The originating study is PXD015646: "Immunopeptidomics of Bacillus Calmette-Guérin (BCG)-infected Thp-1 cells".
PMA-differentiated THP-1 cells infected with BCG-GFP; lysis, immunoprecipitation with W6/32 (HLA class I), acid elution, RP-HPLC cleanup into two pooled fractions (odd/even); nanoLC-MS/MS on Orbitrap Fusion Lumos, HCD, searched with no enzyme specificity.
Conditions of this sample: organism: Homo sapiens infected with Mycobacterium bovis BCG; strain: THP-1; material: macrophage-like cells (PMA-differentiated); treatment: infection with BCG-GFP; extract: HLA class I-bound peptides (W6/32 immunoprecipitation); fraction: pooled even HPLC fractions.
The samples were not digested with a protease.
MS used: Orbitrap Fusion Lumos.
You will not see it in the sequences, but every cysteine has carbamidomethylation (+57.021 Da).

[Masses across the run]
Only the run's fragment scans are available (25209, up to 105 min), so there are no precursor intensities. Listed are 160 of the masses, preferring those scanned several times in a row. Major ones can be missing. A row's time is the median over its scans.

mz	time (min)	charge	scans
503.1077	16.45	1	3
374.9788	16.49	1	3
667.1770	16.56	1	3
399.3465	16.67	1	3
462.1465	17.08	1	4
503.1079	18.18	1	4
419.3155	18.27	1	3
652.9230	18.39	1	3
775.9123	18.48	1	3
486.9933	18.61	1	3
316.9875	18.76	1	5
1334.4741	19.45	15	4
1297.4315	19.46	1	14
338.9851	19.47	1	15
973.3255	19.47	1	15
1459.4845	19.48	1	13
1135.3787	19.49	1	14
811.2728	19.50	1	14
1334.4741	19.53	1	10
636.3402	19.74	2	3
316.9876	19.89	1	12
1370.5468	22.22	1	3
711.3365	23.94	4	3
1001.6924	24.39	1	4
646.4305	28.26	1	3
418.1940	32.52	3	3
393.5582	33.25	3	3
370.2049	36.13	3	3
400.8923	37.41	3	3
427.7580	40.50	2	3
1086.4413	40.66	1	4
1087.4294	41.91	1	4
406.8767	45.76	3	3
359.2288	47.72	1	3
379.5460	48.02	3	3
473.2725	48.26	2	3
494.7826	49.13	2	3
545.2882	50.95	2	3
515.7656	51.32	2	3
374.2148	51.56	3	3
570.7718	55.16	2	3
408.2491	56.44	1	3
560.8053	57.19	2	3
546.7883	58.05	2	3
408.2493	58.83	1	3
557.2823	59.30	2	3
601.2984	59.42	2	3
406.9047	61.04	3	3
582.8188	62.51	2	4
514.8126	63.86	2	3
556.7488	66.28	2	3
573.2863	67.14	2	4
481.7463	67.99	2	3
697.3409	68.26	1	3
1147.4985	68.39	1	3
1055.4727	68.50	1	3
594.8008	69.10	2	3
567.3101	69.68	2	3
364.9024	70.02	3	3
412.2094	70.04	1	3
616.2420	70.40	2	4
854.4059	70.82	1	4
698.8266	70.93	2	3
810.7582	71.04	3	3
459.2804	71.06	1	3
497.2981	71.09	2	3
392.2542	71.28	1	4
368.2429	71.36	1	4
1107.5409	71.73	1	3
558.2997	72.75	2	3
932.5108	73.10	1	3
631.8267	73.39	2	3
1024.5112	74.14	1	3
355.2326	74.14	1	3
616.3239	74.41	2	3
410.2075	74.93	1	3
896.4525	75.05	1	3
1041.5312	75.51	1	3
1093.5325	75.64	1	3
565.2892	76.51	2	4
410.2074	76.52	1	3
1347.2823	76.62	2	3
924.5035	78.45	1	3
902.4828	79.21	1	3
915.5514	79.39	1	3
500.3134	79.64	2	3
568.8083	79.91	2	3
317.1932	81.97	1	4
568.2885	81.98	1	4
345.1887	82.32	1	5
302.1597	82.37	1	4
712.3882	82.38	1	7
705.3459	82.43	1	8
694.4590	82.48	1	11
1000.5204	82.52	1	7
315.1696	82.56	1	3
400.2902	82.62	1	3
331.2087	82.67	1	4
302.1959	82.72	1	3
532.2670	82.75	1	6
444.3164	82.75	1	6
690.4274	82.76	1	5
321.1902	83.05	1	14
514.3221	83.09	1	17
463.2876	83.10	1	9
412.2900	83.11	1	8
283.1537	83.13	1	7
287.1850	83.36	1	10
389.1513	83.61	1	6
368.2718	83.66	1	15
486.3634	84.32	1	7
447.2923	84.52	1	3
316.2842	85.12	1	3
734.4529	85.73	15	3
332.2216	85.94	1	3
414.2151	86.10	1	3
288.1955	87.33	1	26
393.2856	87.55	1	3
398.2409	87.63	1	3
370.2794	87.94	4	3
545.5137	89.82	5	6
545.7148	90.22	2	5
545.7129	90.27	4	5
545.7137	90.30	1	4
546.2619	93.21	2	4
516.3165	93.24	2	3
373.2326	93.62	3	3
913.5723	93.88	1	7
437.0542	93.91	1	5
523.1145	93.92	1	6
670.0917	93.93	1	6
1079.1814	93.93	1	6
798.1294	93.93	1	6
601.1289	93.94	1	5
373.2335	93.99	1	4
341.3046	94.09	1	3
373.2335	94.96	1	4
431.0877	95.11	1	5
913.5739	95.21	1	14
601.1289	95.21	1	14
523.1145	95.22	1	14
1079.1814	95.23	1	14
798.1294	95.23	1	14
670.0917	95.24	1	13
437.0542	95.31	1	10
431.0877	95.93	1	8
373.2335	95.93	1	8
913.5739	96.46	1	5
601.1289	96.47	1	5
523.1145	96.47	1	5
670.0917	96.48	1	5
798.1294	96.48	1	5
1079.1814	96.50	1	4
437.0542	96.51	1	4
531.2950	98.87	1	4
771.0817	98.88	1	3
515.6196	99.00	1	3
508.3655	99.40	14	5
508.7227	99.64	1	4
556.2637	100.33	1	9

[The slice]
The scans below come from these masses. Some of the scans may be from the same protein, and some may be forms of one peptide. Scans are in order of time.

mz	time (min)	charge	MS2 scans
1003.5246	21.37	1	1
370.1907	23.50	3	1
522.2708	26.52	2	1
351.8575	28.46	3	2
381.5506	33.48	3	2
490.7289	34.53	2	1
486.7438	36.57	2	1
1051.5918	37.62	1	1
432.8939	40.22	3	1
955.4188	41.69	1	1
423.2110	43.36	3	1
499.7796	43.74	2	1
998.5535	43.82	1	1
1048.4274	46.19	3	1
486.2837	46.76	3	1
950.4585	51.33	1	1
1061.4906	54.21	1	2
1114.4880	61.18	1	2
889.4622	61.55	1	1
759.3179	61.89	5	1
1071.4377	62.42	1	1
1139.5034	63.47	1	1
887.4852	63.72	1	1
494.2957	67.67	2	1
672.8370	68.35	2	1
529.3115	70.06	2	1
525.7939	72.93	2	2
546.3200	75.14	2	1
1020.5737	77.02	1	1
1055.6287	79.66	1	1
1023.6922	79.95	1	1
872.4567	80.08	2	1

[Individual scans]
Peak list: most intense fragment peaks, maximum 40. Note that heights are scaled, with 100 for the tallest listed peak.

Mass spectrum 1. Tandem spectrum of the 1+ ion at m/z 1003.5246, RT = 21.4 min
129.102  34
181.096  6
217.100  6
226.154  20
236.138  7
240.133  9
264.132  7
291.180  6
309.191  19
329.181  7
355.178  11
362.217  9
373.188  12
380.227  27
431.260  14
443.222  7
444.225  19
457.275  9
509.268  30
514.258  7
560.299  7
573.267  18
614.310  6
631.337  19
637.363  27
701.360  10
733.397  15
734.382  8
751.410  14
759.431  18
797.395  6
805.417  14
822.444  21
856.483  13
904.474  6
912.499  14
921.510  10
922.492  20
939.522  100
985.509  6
Peak assignments: 431.260 -> y4+; 560.299 -> y5+; 631.337 -> y6+; 759.431 -> y7+; 856.483 -> y8+; 373.188 -> b3+; 444.225 -> b4+; 573.267 -> b5+; 701.360 -> b6+; 614.310 -> y6-NH3+; 181.096 -> b2-CH4SO+; 309.191 -> b3-CH4SO+; 380.227 -> b4-CH4SO+; 509.268 -> b5-CH4SO+; 637.363 -> b6-CH4SO+; 751.410 -> b7-CH4SO+; 797.395 -> b7-H2O+; 822.444 -> b8-CH4SO+; 217.100 -> a2+; 939.522 -> prec-CH4SO+; 985.509 -> prec-H2O+; 329.181 -> int. KAE; 443.222 -> int. AEKN; 457.275 -> int. KAEK
Candidate peptides:
- M(ox)PKAEKNAV 0.99
From: Inosine triphosphate pyrophosphatase (ITPA, Q9BY32, Homo sapiens)

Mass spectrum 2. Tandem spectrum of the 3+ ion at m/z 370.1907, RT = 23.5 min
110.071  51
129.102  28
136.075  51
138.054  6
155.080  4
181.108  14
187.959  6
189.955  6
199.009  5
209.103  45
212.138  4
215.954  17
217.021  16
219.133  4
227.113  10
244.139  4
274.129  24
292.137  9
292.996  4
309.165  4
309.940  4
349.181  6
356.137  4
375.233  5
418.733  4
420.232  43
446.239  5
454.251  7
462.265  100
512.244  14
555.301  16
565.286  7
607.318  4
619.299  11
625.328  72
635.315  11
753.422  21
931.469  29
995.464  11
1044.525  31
Peak assignments: 219.133 -> y2+; 375.233 -> y3+; 462.265 -> y4+; 625.328 -> y5+; 753.422 -> y6+; 209.103 -> b2+; 356.137 -> b3+; 607.318 -> y5-H2O+; 292.137 -> b3-CH4SO+; 420.232 -> b4-CH4SO+; 181.108 -> a2+; 244.139 -> int. SR; 110.071 -> immonium H; 136.075 -> immonium Y
Candidate peptides:
- HAM(ox)KYSRSL 0.99
From: AF4/FMR2 family member 2 (AFF2, P51816, Homo sapiens)

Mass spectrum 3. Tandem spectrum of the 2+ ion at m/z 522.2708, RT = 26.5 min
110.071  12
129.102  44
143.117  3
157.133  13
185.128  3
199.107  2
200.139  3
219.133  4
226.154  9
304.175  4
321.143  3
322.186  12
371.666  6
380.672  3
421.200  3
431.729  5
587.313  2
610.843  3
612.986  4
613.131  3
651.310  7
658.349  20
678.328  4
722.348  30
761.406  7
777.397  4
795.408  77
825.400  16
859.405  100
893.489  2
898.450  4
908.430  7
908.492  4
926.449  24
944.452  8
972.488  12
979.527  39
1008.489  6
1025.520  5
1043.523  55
Peak assignments: 219.133 -> y2+; 651.310 -> y5+; 722.348 -> y6+; 859.405 -> y7+; 972.488 -> y8+; 185.128 -> b2+; 322.186 -> b3+; 825.400 -> b7+; 926.449 -> b8+; 587.313 -> y5-CH4SO+; 658.349 -> y6-CH4SO+; 795.408 -> y7-CH4SO+; 421.200 -> y7-H2O++; 908.492 -> y8-CH4SO+; 304.175 -> b3-H2O+; 761.406 -> b7-CH4SO+; 908.430 -> b8-H2O+; 157.133 -> a2+; 898.450 -> a8+; 1043.523 -> prec+; 110.071 -> immonium H
Candidate peptides:
- ALHARM(ox)ETV 0.99
From: RNA polymerase II elongation factor ELL2 (ELL2, O00472, Homo sapiens)

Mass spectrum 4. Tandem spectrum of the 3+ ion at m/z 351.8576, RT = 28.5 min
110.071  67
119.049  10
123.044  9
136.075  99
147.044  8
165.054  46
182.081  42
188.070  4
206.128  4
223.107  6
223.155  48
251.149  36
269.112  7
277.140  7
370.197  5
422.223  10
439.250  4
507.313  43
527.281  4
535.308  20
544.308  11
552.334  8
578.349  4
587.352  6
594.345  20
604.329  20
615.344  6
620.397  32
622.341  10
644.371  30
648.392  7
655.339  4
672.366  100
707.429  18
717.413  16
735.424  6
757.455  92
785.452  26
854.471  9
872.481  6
Peak assignments: 182.081 -> y1+; 269.112 -> y2+; 251.149 -> b2+; 544.308 -> b4+; 615.344 -> b5+; 672.366 -> b6+; 785.452 -> b7+; 872.481 -> b8+; 370.197 -> b3-H2O+; 527.281 -> b4-NH3+; 655.339 -> b6-NH3+; 854.471 -> b8-H2O+; 223.155 -> a2+; 587.352 -> a5+; 644.371 -> a6+; 757.455 -> a7+; 422.223 -> int. HRAG; 110.071 -> immonium H; 136.075 -> immonium Y
Candidate peptides:
- HLHRAGLSY 0.99
From: Zinc finger protein 644 (ZNF644, Q9H582, Homo sapiens)

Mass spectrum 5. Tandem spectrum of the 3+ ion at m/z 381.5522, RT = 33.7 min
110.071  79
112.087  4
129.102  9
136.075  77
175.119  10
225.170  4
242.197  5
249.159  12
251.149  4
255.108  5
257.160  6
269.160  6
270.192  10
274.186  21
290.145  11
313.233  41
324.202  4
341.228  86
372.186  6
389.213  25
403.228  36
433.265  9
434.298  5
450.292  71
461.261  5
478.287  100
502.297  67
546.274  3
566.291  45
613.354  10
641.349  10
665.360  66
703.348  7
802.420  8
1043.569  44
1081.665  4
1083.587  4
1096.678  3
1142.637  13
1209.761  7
Peak assignments: 274.186 -> y2+; 389.213 -> y3+; 502.297 -> y4+; 665.360 -> y5+; 802.420 -> y6+; 270.192 -> b2+; 341.228 -> b3+; 478.287 -> b4+; 641.349 -> b5+; 257.160 -> y2-NH3+; 372.186 -> y3-NH3+; 324.202 -> b3-NH3+; 461.261 -> b4-NH3+; 242.197 -> a2+; 313.233 -> a3+; 450.292 -> a4+; 613.354 -> a5+; 1142.637 -> prec+; 110.071 -> immonium H; 112.087 -> immonium R-NH3; 136.075 -> immonium Y
Candidate peptides:
- RLAHYIDRV 0.99
From: Lamin-B2 (LMNB2, Q03252, Homo sapiens)

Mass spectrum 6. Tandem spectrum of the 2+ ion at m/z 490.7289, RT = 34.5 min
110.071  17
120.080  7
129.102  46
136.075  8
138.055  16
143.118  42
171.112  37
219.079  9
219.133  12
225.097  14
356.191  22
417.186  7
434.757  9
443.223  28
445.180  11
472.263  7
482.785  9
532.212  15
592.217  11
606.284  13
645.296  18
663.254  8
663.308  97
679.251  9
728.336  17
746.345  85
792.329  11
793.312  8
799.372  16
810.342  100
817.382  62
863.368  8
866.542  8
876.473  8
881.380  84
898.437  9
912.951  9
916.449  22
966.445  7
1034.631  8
Peak assignments: 219.133 -> y2+; 356.191 -> y3+; 443.223 -> y4+; 606.284 -> y5+; 663.308 -> y6+; 810.342 -> y7+; 881.380 -> y8+; 171.112 -> b2+; 645.296 -> y6-H2O+; 746.345 -> y7-CH4SO+; 792.329 -> y7-H2O+; 817.382 -> y8-CH4SO+; 863.368 -> y8-H2O+; 143.118 -> a2+; 219.079 -> int. AM(ox); 225.097 -> int. SH; 445.180 -> int. GYSH; 110.071 -> immonium H; 136.075 -> immonium Y
Candidate peptides:
- VAM(ox)GYSHSL 0.99
From: Protein RCC2 (RCC2, Q9P258, Homo sapiens)

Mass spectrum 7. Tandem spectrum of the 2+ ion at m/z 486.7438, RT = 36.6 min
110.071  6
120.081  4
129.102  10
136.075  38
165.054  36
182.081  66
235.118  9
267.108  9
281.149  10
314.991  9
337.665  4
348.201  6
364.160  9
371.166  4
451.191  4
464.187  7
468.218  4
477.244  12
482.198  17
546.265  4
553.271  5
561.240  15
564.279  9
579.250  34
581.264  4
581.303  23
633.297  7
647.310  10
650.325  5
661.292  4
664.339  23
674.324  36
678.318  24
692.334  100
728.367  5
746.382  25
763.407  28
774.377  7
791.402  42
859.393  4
Peak assignments: 182.081 -> y1+; 281.149 -> y2+; 859.393 -> y7+; 348.201 -> b3+; 477.244 -> b4+; 564.279 -> b5+; 692.334 -> b6+; 791.402 -> b7+; 546.265 -> b5-H2O+; 674.324 -> b6-H2O+; 337.665 -> b6-H2O++; 774.377 -> b7-NH3+; 664.339 -> a6+; 763.407 -> a7+; 235.118 -> int. PH; 267.108 -> int. HE; 364.160 -> int. PHE; 451.191 -> int. PHES; 482.198 -> int. HESQ; 579.250 -> int. PHESQ; 678.318 -> int. PHESQV; 110.071 -> immonium H; 136.075 -> immonium Y
Candidate peptides:
- IPHESQVY 0.98
From: Syntaxin-binding protein 3 (STXBP3, O00186, Homo sapiens)

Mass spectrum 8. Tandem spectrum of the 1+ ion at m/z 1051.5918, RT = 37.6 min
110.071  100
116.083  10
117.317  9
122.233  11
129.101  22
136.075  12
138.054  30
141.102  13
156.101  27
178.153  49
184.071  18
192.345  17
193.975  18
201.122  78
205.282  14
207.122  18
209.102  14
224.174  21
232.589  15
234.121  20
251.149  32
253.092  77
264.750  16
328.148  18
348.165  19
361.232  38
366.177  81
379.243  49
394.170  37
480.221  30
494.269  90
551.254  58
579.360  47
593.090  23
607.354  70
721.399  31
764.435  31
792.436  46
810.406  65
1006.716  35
Peak assignments: 810.406 -> y7+; 379.243 -> b3+; 494.269 -> b4+; 607.354 -> b5+; 721.399 -> b6+; 792.436 -> b7+; 579.360 -> a5+; 764.435 -> a7+; 366.177 -> int. LHD; 480.221 -> int. HDIN; 110.071 -> immonium H
Candidate peptides:
- KLHDINAQL 0.99
From: AP-1 complex subunit beta-1 (AP1B1, Q10567, Homo sapiens)

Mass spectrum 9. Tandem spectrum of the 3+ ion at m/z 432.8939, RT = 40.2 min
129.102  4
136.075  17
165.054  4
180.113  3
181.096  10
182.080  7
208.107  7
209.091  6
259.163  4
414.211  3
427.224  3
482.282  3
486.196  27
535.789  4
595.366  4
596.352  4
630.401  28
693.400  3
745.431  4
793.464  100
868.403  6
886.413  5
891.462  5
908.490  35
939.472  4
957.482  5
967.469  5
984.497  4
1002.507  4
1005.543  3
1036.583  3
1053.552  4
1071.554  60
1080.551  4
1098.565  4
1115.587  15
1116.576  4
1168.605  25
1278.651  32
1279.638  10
Peak assignments: 182.080 -> y1+; 793.464 -> y6+; 908.490 -> y7+; 1071.554 -> y8+; 1168.605 -> y9+; 1002.507 -> b8+; 1115.587 -> b9+; 891.462 -> y7-NH3+; 1053.552 -> y8-H2O+; 208.107 -> b2-H2O+; 209.091 -> b2-NH3+; 486.196 -> b4-H2O+; 886.413 -> b7-NH3+; 984.497 -> b8-H2O+; 1098.565 -> b9-NH3+; 136.075 -> immonium Y
Candidate peptides:
- QPYDSRRVLY 0.99
From: Protein DOP1B (DOP1B, Q9Y3R5, Homo sapiens)

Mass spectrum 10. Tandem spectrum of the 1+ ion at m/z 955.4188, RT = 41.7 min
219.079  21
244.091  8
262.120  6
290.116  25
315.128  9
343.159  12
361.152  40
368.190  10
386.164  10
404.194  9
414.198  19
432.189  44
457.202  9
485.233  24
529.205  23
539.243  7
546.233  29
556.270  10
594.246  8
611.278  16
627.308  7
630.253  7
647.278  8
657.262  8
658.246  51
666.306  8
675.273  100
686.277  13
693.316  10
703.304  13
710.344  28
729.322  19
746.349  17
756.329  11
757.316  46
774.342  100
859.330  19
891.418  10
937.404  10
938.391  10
Peak assignments: 666.306 -> y6+; 219.079 -> b2+; 290.116 -> b3+; 361.152 -> b4+; 432.189 -> b5+; 546.233 -> b6+; 675.273 -> b7+; 774.342 -> b8+; 368.190 -> b5-CH4SO+; 529.205 -> b6-NH3+; 611.278 -> b7-CH4SO+; 657.262 -> b7-H2O+; 658.246 -> b7-NH3+; 710.344 -> b8-CH4SO+; 756.329 -> b8-H2O+; 757.316 -> b8-NH3+; 262.120 -> a3+; 404.194 -> a5+; 647.278 -> a7+; 746.349 -> a8+; 891.418 -> prec-CH4SO+; 937.404 -> prec-H2O+; 938.391 -> prec-NH3+; 244.091 -> int. NE; 315.128 -> int. ANE; 343.159 -> int. NEV; 386.164 -> int. AANE; 414.198 -> int. ANEV
Candidate peptides:
- M(ox)AAAANEVY 0.99
From: Cytokine-like nuclear factor N-PAC (GLYR1, Q49A26, Homo sapiens)

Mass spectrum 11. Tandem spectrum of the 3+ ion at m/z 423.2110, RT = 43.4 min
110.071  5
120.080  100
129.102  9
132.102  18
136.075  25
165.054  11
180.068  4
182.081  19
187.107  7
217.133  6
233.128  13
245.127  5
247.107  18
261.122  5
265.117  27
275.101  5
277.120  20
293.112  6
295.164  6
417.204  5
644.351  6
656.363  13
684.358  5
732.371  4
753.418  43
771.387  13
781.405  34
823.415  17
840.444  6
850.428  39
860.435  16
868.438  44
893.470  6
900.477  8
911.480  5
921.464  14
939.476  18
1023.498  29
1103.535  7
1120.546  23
Peak assignments: 182.081 -> y1+; 860.435 -> y7+; 1023.498 -> y8+; 1120.546 -> y9+; 245.127 -> b2+; 217.133 -> a2+; 417.204 -> prec-H2O+++; 644.351 -> int. PYLRN; 781.405 -> int. PYLRNH; 110.071 -> immonium H; 120.080 -> immonium F; 136.075 -> immonium Y
Candidate peptides:
- FPYLRNHSAY 0.90
From: Protein DOP1B (DOP1B, Q9Y3R5, Homo sapiens)

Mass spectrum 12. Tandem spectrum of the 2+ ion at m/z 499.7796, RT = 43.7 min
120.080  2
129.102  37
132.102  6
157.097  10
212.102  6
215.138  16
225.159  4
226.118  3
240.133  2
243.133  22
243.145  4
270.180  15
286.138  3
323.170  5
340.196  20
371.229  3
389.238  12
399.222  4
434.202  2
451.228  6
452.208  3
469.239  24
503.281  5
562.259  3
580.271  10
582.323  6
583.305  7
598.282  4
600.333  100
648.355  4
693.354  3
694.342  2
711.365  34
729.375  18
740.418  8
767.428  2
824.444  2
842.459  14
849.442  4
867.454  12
Peak assignments: 132.102 -> y1+; 389.238 -> y3+; 503.281 -> y4+; 600.333 -> y5+; 729.375 -> y6+; 842.459 -> y7+; 157.097 -> b2+; 270.180 -> b3+; 399.222 -> b4+; 867.454 -> b8+; 243.133 -> y2-H2O+; 371.229 -> y3-H2O+; 582.323 -> y5-H2O+; 583.305 -> y5-NH3+; 711.365 -> y6-H2O+; 824.444 -> y7-H2O+; 849.442 -> b8-H2O+; 129.102 -> a2+; 212.102 -> int. PN; 243.145 -> int. NK; 340.196 -> int. PNK; 469.239 -> int. EPNK
Candidate peptides:
- GVIEPNKEL 0.99
From: Golgin-45 (BLZF1, Q9H2G9, Homo sapiens)

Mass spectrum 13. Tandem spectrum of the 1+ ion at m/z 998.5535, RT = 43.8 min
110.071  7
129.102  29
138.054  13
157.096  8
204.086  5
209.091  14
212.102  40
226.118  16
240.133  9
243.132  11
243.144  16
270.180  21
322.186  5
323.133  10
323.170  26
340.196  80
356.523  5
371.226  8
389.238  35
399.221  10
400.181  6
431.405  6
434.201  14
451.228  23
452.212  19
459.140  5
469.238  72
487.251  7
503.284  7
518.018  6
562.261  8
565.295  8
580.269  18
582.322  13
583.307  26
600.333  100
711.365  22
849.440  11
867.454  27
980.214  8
Same neutral mass as scan 12, in a different charge state and at about the same time. Shared peaks include that scan's b2+, b3+, b4+, b8+, y3+, y4+ and y5+.
Peak assignments: 389.238 -> y3+; 503.284 -> y4+; 600.333 -> y5+; 157.096 -> b2+; 270.180 -> b3+; 399.221 -> b4+; 867.454 -> b8+; 243.132 -> y2-H2O+; 371.226 -> y3-H2O+; 582.322 -> y5-H2O+; 583.307 -> y5-NH3+; 711.365 -> y6-H2O+; 849.440 -> b8-H2O+; 129.102 -> a2+; 340.196 -> int. PNK; 469.238 -> int. EPNK
Candidate peptides:
- GVIEPNKEL 0.99
From: Golgin-45 (BLZF1, Q9H2G9, Homo sapiens)

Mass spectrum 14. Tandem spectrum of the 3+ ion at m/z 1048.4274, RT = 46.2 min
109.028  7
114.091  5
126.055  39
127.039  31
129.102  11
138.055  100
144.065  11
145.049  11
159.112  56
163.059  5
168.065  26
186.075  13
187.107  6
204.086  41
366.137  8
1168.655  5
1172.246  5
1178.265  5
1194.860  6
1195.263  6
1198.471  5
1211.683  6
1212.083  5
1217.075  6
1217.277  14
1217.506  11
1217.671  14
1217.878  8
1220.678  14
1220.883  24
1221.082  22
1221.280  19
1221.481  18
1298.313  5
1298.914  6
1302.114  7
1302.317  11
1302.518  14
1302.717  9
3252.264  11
Peak assignments: none
Candidate peptides: unassigned

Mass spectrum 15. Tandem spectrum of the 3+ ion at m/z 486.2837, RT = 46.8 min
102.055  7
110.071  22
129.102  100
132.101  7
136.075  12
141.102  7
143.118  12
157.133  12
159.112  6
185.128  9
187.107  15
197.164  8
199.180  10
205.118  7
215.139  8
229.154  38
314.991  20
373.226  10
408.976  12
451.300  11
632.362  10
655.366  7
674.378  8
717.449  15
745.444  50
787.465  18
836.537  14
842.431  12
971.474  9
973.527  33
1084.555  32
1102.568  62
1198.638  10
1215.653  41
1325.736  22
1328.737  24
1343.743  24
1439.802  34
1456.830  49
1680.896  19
Peak assignments: 132.101 -> y1+; 787.465 -> y6+; 973.527 -> y8+; 1102.568 -> y9+; 1215.653 -> y10+; 1328.737 -> y11+; 1084.555 -> b9+; 1325.736 -> b11+; 1456.830 -> prec+; 102.055 -> immonium E
Candidate peptides:
- KLLEGEEERLKL 0.99
From: Lamin-B2 (LMNB2, Q03252, Homo sapiens) (or a close relative)

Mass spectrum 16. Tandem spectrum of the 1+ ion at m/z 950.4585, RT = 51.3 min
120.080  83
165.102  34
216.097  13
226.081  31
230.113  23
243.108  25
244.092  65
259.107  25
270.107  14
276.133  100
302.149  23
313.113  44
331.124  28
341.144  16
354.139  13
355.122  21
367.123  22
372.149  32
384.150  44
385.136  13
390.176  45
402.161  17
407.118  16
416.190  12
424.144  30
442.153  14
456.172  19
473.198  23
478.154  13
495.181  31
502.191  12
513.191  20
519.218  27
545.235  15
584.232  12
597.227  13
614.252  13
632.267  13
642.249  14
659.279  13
Peak assignments: 276.133 -> b2+; 390.176 -> b3+; 519.218 -> b4+; 502.191 -> b4-NH3+; 659.279 -> b6-H2O+; 354.139 -> int. QNE-H2O; 372.149 -> int. QNE; 402.161 -> int. NETG; 473.198 -> int. QNET; 120.080 -> immonium F
Candidate peptides:
- FQNETGIAA 0.65
- FQNESAAAL 0.10

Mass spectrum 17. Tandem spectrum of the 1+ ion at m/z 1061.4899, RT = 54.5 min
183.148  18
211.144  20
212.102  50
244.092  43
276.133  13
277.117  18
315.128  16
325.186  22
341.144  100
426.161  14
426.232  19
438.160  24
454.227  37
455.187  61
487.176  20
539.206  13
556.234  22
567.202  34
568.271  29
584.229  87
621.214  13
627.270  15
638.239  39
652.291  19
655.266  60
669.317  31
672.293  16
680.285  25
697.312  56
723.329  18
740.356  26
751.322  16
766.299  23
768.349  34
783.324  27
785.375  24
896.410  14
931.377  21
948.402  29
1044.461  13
Peak assignments: 948.402 -> y8+; 211.144 -> b2+; 325.186 -> b3+; 454.227 -> b4+; 568.271 -> b5+; 697.312 -> b6+; 768.349 -> b7+; 896.410 -> b8+; 276.133 -> y2-H2O+; 931.377 -> y8-NH3+; 680.285 -> b6-NH3+; 751.322 -> b7-NH3+; 183.148 -> a2+; 426.232 -> a4+; 669.317 -> a6+; 740.356 -> a7+; 1044.461 -> prec-NH3+; 315.128 -> int. NEA; 341.144 -> int. PNE; 455.187 -> int. PNEN; 487.176 -> int. NENE; 584.229 -> int. PNENE; 655.266 -> int. PNENEA
Candidate peptides:
- IPNENEAQF 0.99
From: AP-1 complex subunit beta-1 (AP1B1, Q10567, Homo sapiens)

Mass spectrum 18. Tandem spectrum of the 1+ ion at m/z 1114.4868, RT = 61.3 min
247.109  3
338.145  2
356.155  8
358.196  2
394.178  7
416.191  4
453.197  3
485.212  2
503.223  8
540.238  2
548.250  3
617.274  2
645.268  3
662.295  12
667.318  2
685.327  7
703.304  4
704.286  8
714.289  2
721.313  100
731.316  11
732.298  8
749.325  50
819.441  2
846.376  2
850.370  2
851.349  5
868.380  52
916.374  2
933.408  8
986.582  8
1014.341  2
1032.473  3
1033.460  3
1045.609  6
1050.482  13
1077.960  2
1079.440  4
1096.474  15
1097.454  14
Peak assignments: 453.197 -> y4+; 721.313 -> y7+; 868.380 -> y8+; 247.109 -> b2+; 394.178 -> b3+; 548.250 -> b5+; 662.295 -> b6+; 749.325 -> b7+; 846.376 -> b8+; 933.408 -> b9+; 703.304 -> y7-H2O+; 704.286 -> y7-NH3+; 850.370 -> y8-H2O+; 851.349 -> y8-NH3+; 645.268 -> b6-NH3+; 685.327 -> b7-CH4SO+; 731.316 -> b7-H2O+; 732.298 -> b7-NH3+; 1050.482 -> prec-CH4SO+; 1096.474 -> prec-H2O+; 1097.454 -> prec-NH3+; 356.155 -> int. PGNS; 416.191 -> int. FPGN; 540.238 -> int. PGNSPS
Candidate peptides:
- VM(ox)FPGNSPSY 0.99
From: Serine/threonine-protein phosphatase 4 regulatory subunit 2 (PPP4R2, Q9NY27, Homo sapiens)

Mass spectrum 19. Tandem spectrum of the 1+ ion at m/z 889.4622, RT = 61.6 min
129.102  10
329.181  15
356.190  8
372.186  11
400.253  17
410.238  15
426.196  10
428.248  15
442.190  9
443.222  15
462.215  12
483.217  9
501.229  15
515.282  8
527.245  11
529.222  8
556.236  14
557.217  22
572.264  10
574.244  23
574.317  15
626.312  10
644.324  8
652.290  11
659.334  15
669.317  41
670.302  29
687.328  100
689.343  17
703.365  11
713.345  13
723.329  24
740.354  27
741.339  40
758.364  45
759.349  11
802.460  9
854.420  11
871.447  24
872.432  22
Peak assignments: 462.215 -> y4+; 689.343 -> y7+; 329.181 -> b4+; 428.248 -> b5+; 515.282 -> b6+; 644.324 -> b7+; 758.364 -> b8+; 410.238 -> b5-H2O+; 626.312 -> b7-H2O+; 740.354 -> b8-H2O+; 741.339 -> b8-NH3+; 400.253 -> a5+; 871.447 -> prec-H2O+; 872.432 -> prec-NH3+
Candidate peptides:
- SLAGVSENL 0.99
From: EMILIN-2 (EMILIN2, Q9BXX0, Homo sapiens)

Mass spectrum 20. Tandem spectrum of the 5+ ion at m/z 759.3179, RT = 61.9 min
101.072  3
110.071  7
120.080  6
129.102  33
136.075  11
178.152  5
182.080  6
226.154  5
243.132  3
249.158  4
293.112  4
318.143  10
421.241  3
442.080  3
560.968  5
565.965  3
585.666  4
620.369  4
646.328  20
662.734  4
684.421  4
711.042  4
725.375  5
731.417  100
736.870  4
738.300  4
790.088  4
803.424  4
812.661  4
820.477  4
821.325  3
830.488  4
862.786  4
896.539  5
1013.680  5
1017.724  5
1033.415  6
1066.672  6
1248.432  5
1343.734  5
Peak assignments: none
Candidate peptides: none found

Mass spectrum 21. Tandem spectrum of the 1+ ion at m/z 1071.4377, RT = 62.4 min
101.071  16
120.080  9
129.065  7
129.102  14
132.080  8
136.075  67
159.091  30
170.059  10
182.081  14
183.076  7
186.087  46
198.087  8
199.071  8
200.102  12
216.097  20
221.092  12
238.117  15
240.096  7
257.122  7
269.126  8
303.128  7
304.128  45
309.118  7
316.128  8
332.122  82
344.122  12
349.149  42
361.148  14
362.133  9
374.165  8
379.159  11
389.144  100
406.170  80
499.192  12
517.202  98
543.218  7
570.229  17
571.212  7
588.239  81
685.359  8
Peak assignments: 182.081 -> y1+; 332.122 -> b3+; 389.144 -> b4+; 517.202 -> b5+; 588.239 -> b6+; 379.159 -> y3-H2O+; 499.192 -> b5-H2O+; 570.229 -> b6-H2O+; 571.212 -> b6-NH3+; 304.128 -> a3+; 361.148 -> a4+; 186.087 -> int. GQ; 198.087 -> int. SQ-H2O; 200.102 -> int. QA; 216.097 -> int. SQ; 221.092 -> int. GY; 257.122 -> int. GQA; 303.128 -> int. SQS; 349.149 -> int. YGQ; 374.165 -> int. ASQS; 406.170 -> int. GYGQ; 101.071 -> immonium Q; 136.075 -> immonium Y
Candidate peptides:
- (pyro)-QGYGQASQSY 0.99
From: TATA-binding protein-associated factor 2N (TAF15, Q92804, Homo sapiens)

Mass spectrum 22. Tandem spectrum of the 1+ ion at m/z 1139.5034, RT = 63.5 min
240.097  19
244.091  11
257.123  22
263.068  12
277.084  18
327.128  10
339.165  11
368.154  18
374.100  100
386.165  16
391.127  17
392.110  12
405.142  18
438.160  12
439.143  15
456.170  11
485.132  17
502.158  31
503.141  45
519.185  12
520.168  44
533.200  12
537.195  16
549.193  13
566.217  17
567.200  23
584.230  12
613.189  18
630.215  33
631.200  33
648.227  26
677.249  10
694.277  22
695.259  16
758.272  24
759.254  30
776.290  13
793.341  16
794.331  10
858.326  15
Peak assignments: 244.091 -> b2+; 391.127 -> b3+; 520.168 -> b4+; 648.227 -> b5+; 776.290 -> b6+; 327.128 -> b3-CH4SO+; 456.170 -> b4-CH4SO+; 502.158 -> b4-H2O+; 503.141 -> b4-NH3+; 584.230 -> b5-CH4SO+; 630.215 -> b5-H2O+; 631.200 -> b5-NH3+; 758.272 -> b6-H2O+; 759.254 -> b6-NH3+; 858.326 -> b7-NH3+; 368.154 -> int. EQQ-H2O; 374.100 -> int. DM(ox)E-H2O; 386.165 -> int. EQQ; 392.110 -> int. DM(ox)E; 405.142 -> int. M(ox)EQ; 533.200 -> int. M(ox)EQQ
Candidate peptides:
- QDM(ox)EQQVVF 0.95
From: Interleukin-1 beta (IL1B, P01584, Homo sapiens)

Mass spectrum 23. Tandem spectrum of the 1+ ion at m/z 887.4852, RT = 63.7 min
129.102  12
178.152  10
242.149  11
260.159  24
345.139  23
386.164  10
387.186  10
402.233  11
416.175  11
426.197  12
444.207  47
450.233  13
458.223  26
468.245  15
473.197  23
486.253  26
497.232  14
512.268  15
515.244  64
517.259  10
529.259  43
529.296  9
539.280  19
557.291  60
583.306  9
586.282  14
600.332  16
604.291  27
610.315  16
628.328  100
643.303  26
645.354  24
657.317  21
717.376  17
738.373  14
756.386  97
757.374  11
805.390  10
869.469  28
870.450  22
Peak assignments: 260.159 -> y2+; 402.233 -> y4+; 517.259 -> y5+; 604.291 -> y6+; 717.376 -> y7+; 486.253 -> b5+; 557.291 -> b6+; 628.328 -> b7+; 756.386 -> b8+; 242.149 -> y2-H2O+; 586.282 -> y6-H2O+; 468.245 -> b5-H2O+; 539.280 -> b6-H2O+; 610.315 -> b7-H2O+; 738.373 -> b8-H2O+; 529.296 -> a6+; 600.332 -> a7+; 869.469 -> prec-H2O+; 870.450 -> prec-NH3+; 345.139 -> int. SDAA; 386.164 -> int. DAAQ; 387.186 -> int. AISD
Candidate peptides:
- VAISDAAQL 0.98
From: Eukaryotic translation initiation factor 4E-binding protein 2 (EIF4EBP2, Q13542, Homo sapiens)

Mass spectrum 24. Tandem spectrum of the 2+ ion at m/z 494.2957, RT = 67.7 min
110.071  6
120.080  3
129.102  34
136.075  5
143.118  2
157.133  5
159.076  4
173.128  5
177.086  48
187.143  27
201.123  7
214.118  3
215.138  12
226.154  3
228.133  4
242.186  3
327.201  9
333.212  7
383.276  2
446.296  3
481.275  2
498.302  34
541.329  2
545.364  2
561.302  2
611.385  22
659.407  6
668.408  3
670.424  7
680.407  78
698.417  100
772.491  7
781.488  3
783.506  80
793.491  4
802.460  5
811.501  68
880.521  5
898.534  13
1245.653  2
Peak assignments: 177.086 -> y2+; 383.276 -> b3+; 498.302 -> b4+; 611.385 -> b5+; 698.417 -> b6+; 811.501 -> b7+; 898.534 -> b8+; 159.076 -> y2-H2O+; 481.275 -> b4-NH3+; 680.407 -> b6-H2O+; 793.491 -> b7-H2O+; 880.521 -> b8-H2O+; 670.424 -> a6+; 783.506 -> a7+; 173.128 -> int. IS-CO; 201.123 -> int. IS
Candidate peptides:
- RLLDISISA 0.99
From: AT-rich interactive domain-containing protein 1B (ARID1B, Q8NFD5, Homo sapiens)

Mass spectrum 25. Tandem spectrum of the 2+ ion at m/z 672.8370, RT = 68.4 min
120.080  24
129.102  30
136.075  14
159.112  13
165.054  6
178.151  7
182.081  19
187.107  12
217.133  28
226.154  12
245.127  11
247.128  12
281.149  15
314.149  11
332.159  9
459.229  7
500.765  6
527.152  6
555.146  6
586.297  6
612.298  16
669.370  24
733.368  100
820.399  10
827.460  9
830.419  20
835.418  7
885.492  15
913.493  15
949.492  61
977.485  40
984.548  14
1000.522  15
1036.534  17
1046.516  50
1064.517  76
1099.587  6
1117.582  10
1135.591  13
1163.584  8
Peak assignments: 182.081 -> y1+; 281.149 -> y2+; 612.298 -> y5+; 245.127 -> b2+; 733.368 -> b7+; 830.419 -> b8+; 977.485 -> b9+; 1064.517 -> b10+; 1163.584 -> b11+; 1036.534 -> y10-CH4SO+; 669.370 -> b7-CH4SO+; 913.493 -> b9-CH4SO+; 1000.522 -> b10-CH4SO+; 1046.516 -> b10-H2O+; 1099.587 -> b11-CH4SO+; 217.133 -> a2+; 949.492 -> a9+; 1135.591 -> a11+; 159.112 -> int. SV-CO; 187.107 -> int. SV; 226.154 -> int. PK; 314.149 -> int. PFS-H2O; 332.159 -> int. PFS; 586.297 -> int. PKVGGM(ox); 120.080 -> immonium F; 136.075 -> immonium Y
Candidate peptides:
- FPKVGGM(ox)PFSVY 0.99
From: Ankyrin repeat domain-containing protein 17 (ANKRD17, O75179, Homo sapiens)

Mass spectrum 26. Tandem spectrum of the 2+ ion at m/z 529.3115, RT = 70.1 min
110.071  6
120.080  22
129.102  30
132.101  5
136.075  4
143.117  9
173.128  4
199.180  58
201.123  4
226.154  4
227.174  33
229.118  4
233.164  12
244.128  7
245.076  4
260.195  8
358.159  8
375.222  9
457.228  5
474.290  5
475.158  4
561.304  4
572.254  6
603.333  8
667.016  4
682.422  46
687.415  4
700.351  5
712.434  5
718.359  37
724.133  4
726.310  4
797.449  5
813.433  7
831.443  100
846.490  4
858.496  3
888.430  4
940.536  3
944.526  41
Peak assignments: 132.101 -> y1+; 260.195 -> y2+; 375.222 -> y3+; 474.290 -> y4+; 603.333 -> y5+; 718.359 -> y6+; 831.443 -> y7+; 944.526 -> y8+; 227.174 -> b2+; 700.351 -> y6-H2O+; 813.433 -> y7-H2O+; 199.180 -> a2+; 201.123 -> int. ID-CO; 229.118 -> int. ID; 244.128 -> int. DK; 245.076 -> int. DE; 358.159 -> int. IDE; 457.228 -> int. IDEV
Candidate peptides:
- ILIDEVDKI 0.99
From: Lon protease homolog, mitochondrial (LONP1, P36776, Homo sapiens)

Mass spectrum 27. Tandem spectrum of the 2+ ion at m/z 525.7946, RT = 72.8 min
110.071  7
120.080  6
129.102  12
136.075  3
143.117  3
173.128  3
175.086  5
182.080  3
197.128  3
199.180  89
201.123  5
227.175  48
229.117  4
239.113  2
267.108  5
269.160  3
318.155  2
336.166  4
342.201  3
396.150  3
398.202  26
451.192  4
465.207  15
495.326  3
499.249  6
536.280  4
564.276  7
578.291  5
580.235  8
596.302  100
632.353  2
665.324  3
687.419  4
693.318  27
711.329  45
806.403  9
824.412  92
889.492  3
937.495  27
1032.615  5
Peak assignments: 398.202 -> y3+; 499.249 -> y4+; 596.302 -> y5+; 711.329 -> y6+; 824.412 -> y7+; 937.495 -> y8+; 227.175 -> b2+; 578.291 -> y5-H2O+; 693.318 -> y6-H2O+; 806.403 -> y7-H2O+; 199.180 -> a2+; 201.123 -> int. LD-CO; 229.117 -> int. LD; 239.113 -> int. TH; 267.108 -> int. HE; 318.155 -> int. PTH-H2O; 336.166 -> int. PTH; 342.201 -> int. LLD; 451.192 -> int. DPTH; 465.207 -> int. PTHE; 110.071 -> immonium H
Candidate peptides:
- LLLDPTHEL 0.99
From: Transcriptional-regulating factor 1 (TRERF1, Q96PN7, Homo sapiens)

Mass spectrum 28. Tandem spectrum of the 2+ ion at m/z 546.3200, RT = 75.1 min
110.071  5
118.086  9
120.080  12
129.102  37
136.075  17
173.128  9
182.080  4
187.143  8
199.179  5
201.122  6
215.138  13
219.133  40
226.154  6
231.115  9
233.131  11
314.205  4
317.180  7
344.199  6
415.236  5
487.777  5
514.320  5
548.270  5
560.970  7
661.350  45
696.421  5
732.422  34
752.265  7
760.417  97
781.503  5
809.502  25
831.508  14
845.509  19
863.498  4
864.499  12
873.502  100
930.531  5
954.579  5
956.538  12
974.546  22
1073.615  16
Peak assignments: 118.086 -> y1+; 219.133 -> y2+; 831.508 -> y7+; 548.270 -> b4+; 661.350 -> b5+; 760.417 -> b6+; 873.502 -> b7+; 974.546 -> b8+; 487.777 -> b8++; 201.122 -> y2-H2O+; 314.205 -> y3-H2O+; 696.421 -> b6-CH4SO+; 809.502 -> b7-CH4SO+; 956.538 -> b8-H2O+; 233.131 -> a2+; 732.422 -> a6+; 845.509 -> a7+; 514.320 -> prec-CH4SO++; 187.143 -> int. LT-CO; 215.138 -> int. LT
Candidate peptides:
- M(ox)LMRLVLTV 0.95
From: Prostaglandin G/H synthase 1 (PTGS1, P23219, Homo sapiens)

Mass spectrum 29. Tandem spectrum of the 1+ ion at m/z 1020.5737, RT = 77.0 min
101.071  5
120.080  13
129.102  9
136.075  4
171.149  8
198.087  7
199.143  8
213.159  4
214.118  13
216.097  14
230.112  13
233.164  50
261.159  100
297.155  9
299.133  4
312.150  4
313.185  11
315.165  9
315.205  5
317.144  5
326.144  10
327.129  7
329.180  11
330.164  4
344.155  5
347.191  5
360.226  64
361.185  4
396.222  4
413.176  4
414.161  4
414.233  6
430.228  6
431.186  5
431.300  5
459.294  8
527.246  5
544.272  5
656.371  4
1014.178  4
Peak assignments: 347.191 -> y3+; 261.159 -> b2+; 360.226 -> b3+; 459.294 -> b4+; 329.180 -> y3-H2O+; 430.228 -> y4-H2O+; 544.272 -> y5-H2O+; 656.371 -> b6-H2O+; 233.164 -> a2+; 431.300 -> a4+; 171.149 -> int. VV-CO; 198.087 -> int. NT-H2O; 199.143 -> int. VV; 213.159 -> int. IV; 214.118 -> int. VN; 216.097 -> int. NT; 230.112 -> int. TQ; 297.155 -> int. VNT-H2O; 299.133 -> int. TQS-H2O; 313.185 -> int. VVN; 315.165 -> int. VNT; 317.144 -> int. TQS; 326.144 -> int. NTQ-H2O; 344.155 -> int. NTQ; 414.233 -> int. VVNT; 431.186 -> int. NTQS; 101.071 -> immonium Q; 120.080 -> immonium F
Candidate peptides:
- FIVVNTQSL 0.98
From: Ligand-dependent nuclear receptor-interacting factor 1 (LRIF1, Q5T3J3, Homo sapiens)

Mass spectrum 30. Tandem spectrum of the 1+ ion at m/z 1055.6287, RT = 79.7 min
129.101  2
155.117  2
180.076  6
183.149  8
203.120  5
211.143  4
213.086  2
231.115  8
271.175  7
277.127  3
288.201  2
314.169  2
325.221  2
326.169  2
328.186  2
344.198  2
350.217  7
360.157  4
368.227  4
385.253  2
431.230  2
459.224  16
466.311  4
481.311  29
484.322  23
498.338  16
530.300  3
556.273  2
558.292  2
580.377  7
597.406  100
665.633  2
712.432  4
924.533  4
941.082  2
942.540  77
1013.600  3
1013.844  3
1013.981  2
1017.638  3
Peak assignments: 288.201 -> y2+; 498.338 -> y4+; 597.406 -> y5+; 712.432 -> y6+; 231.115 -> b2+; 344.198 -> b3+; 459.224 -> b4+; 558.292 -> b5+; 924.533 -> b8+; 481.311 -> y4-NH3+; 580.377 -> y5-NH3+; 203.120 -> a2+; 431.230 -> a4+; 530.300 -> a5+; 183.149 -> int. PI-CO; 211.143 -> int. PI; 328.186 -> int. LDV; 360.157 -> int. MLD; 466.311 -> int. VPIR
Candidate peptides:
- VMLDVPIRL 0.99
From: Ras GTPase-activating protein nGAP (RASAL2, Q9UJF2, Homo sapiens)

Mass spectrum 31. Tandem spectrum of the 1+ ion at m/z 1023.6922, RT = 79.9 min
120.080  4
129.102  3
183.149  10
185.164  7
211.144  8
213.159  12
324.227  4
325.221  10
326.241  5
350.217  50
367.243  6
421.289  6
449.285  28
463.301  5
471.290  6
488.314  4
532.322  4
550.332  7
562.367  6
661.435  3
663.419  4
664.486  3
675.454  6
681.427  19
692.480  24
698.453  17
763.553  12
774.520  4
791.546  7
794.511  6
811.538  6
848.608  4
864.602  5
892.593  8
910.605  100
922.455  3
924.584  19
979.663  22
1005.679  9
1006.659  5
Peak assignments: 488.314 -> y4+; 698.453 -> y6+; 811.538 -> y7+; 213.159 -> b2+; 326.241 -> b3+; 692.480 -> b6+; 791.546 -> b7+; 892.593 -> b8+; 471.290 -> y4-NH3+; 681.427 -> y6-NH3+; 794.511 -> y7-NH3+; 675.454 -> b6-NH3+; 774.520 -> b7-NH3+; 185.164 -> a2+; 664.486 -> a6+; 763.553 -> a7+; 864.602 -> a8+; 1005.679 -> prec-H2O+; 1006.659 -> prec-NH3+; 324.227 -> int. LLP; 367.243 -> int. PLR
Candidate peptides:
- VLLPLRVTL 0.98
From: Glycerol-3-phosphate acyltransferase 3 (GPAT3, Q53EU6, Homo sapiens)

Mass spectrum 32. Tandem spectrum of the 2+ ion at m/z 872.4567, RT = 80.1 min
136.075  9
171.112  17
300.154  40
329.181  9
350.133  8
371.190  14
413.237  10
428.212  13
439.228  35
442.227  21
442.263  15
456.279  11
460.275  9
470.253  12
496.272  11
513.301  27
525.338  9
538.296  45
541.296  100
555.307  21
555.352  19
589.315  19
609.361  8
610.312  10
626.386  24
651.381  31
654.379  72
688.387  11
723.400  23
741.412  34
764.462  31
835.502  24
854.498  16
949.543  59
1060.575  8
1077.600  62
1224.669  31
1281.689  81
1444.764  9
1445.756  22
Peak assignments: 439.228 -> y3+; 538.296 -> y4+; 651.381 -> y5+; 764.462 -> y6+; 835.502 -> y7+; 949.543 -> y8+; 1077.600 -> y9+; 1224.669 -> y10+; 1281.689 -> y11+; 1444.764 -> y12+; 171.112 -> b2+; 300.154 -> b3+; 1060.575 -> y9-NH3+; 350.133 -> int. GEY; 136.075 -> immonium Y
Candidate peptides:
- LGEYGFQNALIVRYT 0.99
From: Albumin (ALB, P02769, Bos taurus), a common contaminant

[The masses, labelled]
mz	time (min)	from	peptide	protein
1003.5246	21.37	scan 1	M(ox)PKAEKNAV	ITPA
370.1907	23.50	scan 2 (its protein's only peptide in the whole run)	HAM(ox)KYSRSL	AFF2 (rests on one peptide)
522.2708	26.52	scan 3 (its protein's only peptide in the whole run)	ALHARM(ox)ETV	ELL2 (rests on one peptide)
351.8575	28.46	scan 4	HLHRAGLSY	ZNF644
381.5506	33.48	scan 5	RLAHYIDRV	LMNB2
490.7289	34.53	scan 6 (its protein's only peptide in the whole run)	VAM(ox)GYSHSL	RCC2 (rests on one peptide)
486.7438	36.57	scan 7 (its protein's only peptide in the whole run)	IPHESQVY	STXBP3 (rests on one peptide)
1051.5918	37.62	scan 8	KLHDINAQL	AP1B1
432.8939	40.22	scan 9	QPYDSRRVLY	DOP1B
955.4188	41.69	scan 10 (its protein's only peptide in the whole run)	M(ox)AAAANEVY	GLYR1 (rests on one peptide)
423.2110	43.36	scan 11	FPYLRNHSAY	DOP1B
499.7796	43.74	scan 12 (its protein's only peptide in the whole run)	GVIEPNKEL	BLZF1 (rests on one peptide)
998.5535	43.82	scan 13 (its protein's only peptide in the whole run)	GVIEPNKEL	BLZF1 (rests on one peptide)
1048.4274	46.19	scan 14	not assigned	-
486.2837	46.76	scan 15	KLLEGEEERLKL	LMNB2 (or a close relative)
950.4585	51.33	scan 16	FQNETGIAA (uncertain)	-
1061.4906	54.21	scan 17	IPNENEAQF	AP1B1
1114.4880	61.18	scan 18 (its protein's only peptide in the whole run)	VM(ox)FPGNSPSY	PPP4R2 (rests on one peptide)
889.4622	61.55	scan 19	SLAGVSENL	EMILIN2
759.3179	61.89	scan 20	not assigned	-
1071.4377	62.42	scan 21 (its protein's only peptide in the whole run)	(pyro)-QGYGQASQSY	TAF15 (rests on one peptide)
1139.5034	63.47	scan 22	QDM(ox)EQQVVF	IL1B
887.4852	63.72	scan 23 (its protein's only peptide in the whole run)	VAISDAAQL	EIF4EBP2 (rests on one peptide)
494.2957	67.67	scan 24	RLLDISISA	ARID1B
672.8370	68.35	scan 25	FPKVGGM(ox)PFSVY	ANKRD17
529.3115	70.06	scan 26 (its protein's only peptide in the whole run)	ILIDEVDKI	LONP1 (rests on one peptide)
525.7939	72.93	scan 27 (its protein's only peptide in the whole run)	LLLDPTHEL	TRERF1 (rests on one peptide)
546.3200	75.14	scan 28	M(ox)LMRLVLTV	PTGS1
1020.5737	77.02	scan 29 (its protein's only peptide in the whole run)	FIVVNTQSL	LRIF1 (rests on one peptide)
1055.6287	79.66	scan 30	VMLDVPIRL	RASAL2
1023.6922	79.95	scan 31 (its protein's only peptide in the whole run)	VLLPLRVTL	GPAT3 (rests on one peptide)
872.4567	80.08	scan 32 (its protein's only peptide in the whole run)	LGEYGFQNALIVRYT	ALB of Bos taurus, a contaminant (rests on one peptide)

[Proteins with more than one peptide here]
- Scans 5 and 15: 2 peptides of Lamin-B2 (LMNB2, Q03252, Homo sapiens). These scans cover residues 56-64 and 393-404 of its 620 residues. 1 of the peptides could also come from a close relative.
- Scans 8 and 17: 2 peptides of AP-1 complex subunit beta-1 (AP1B1, Q10567, Homo sapiens). These scans cover residues 147-155 and 853-861 of its 949 residues.
- Scans 9 and 11: 2 peptides of Protein DOP1B (DOP1B, Q9Y3R5, Homo sapiens). These scans cover residues 1233-1242 and 1934-1943 of its 2298 residues.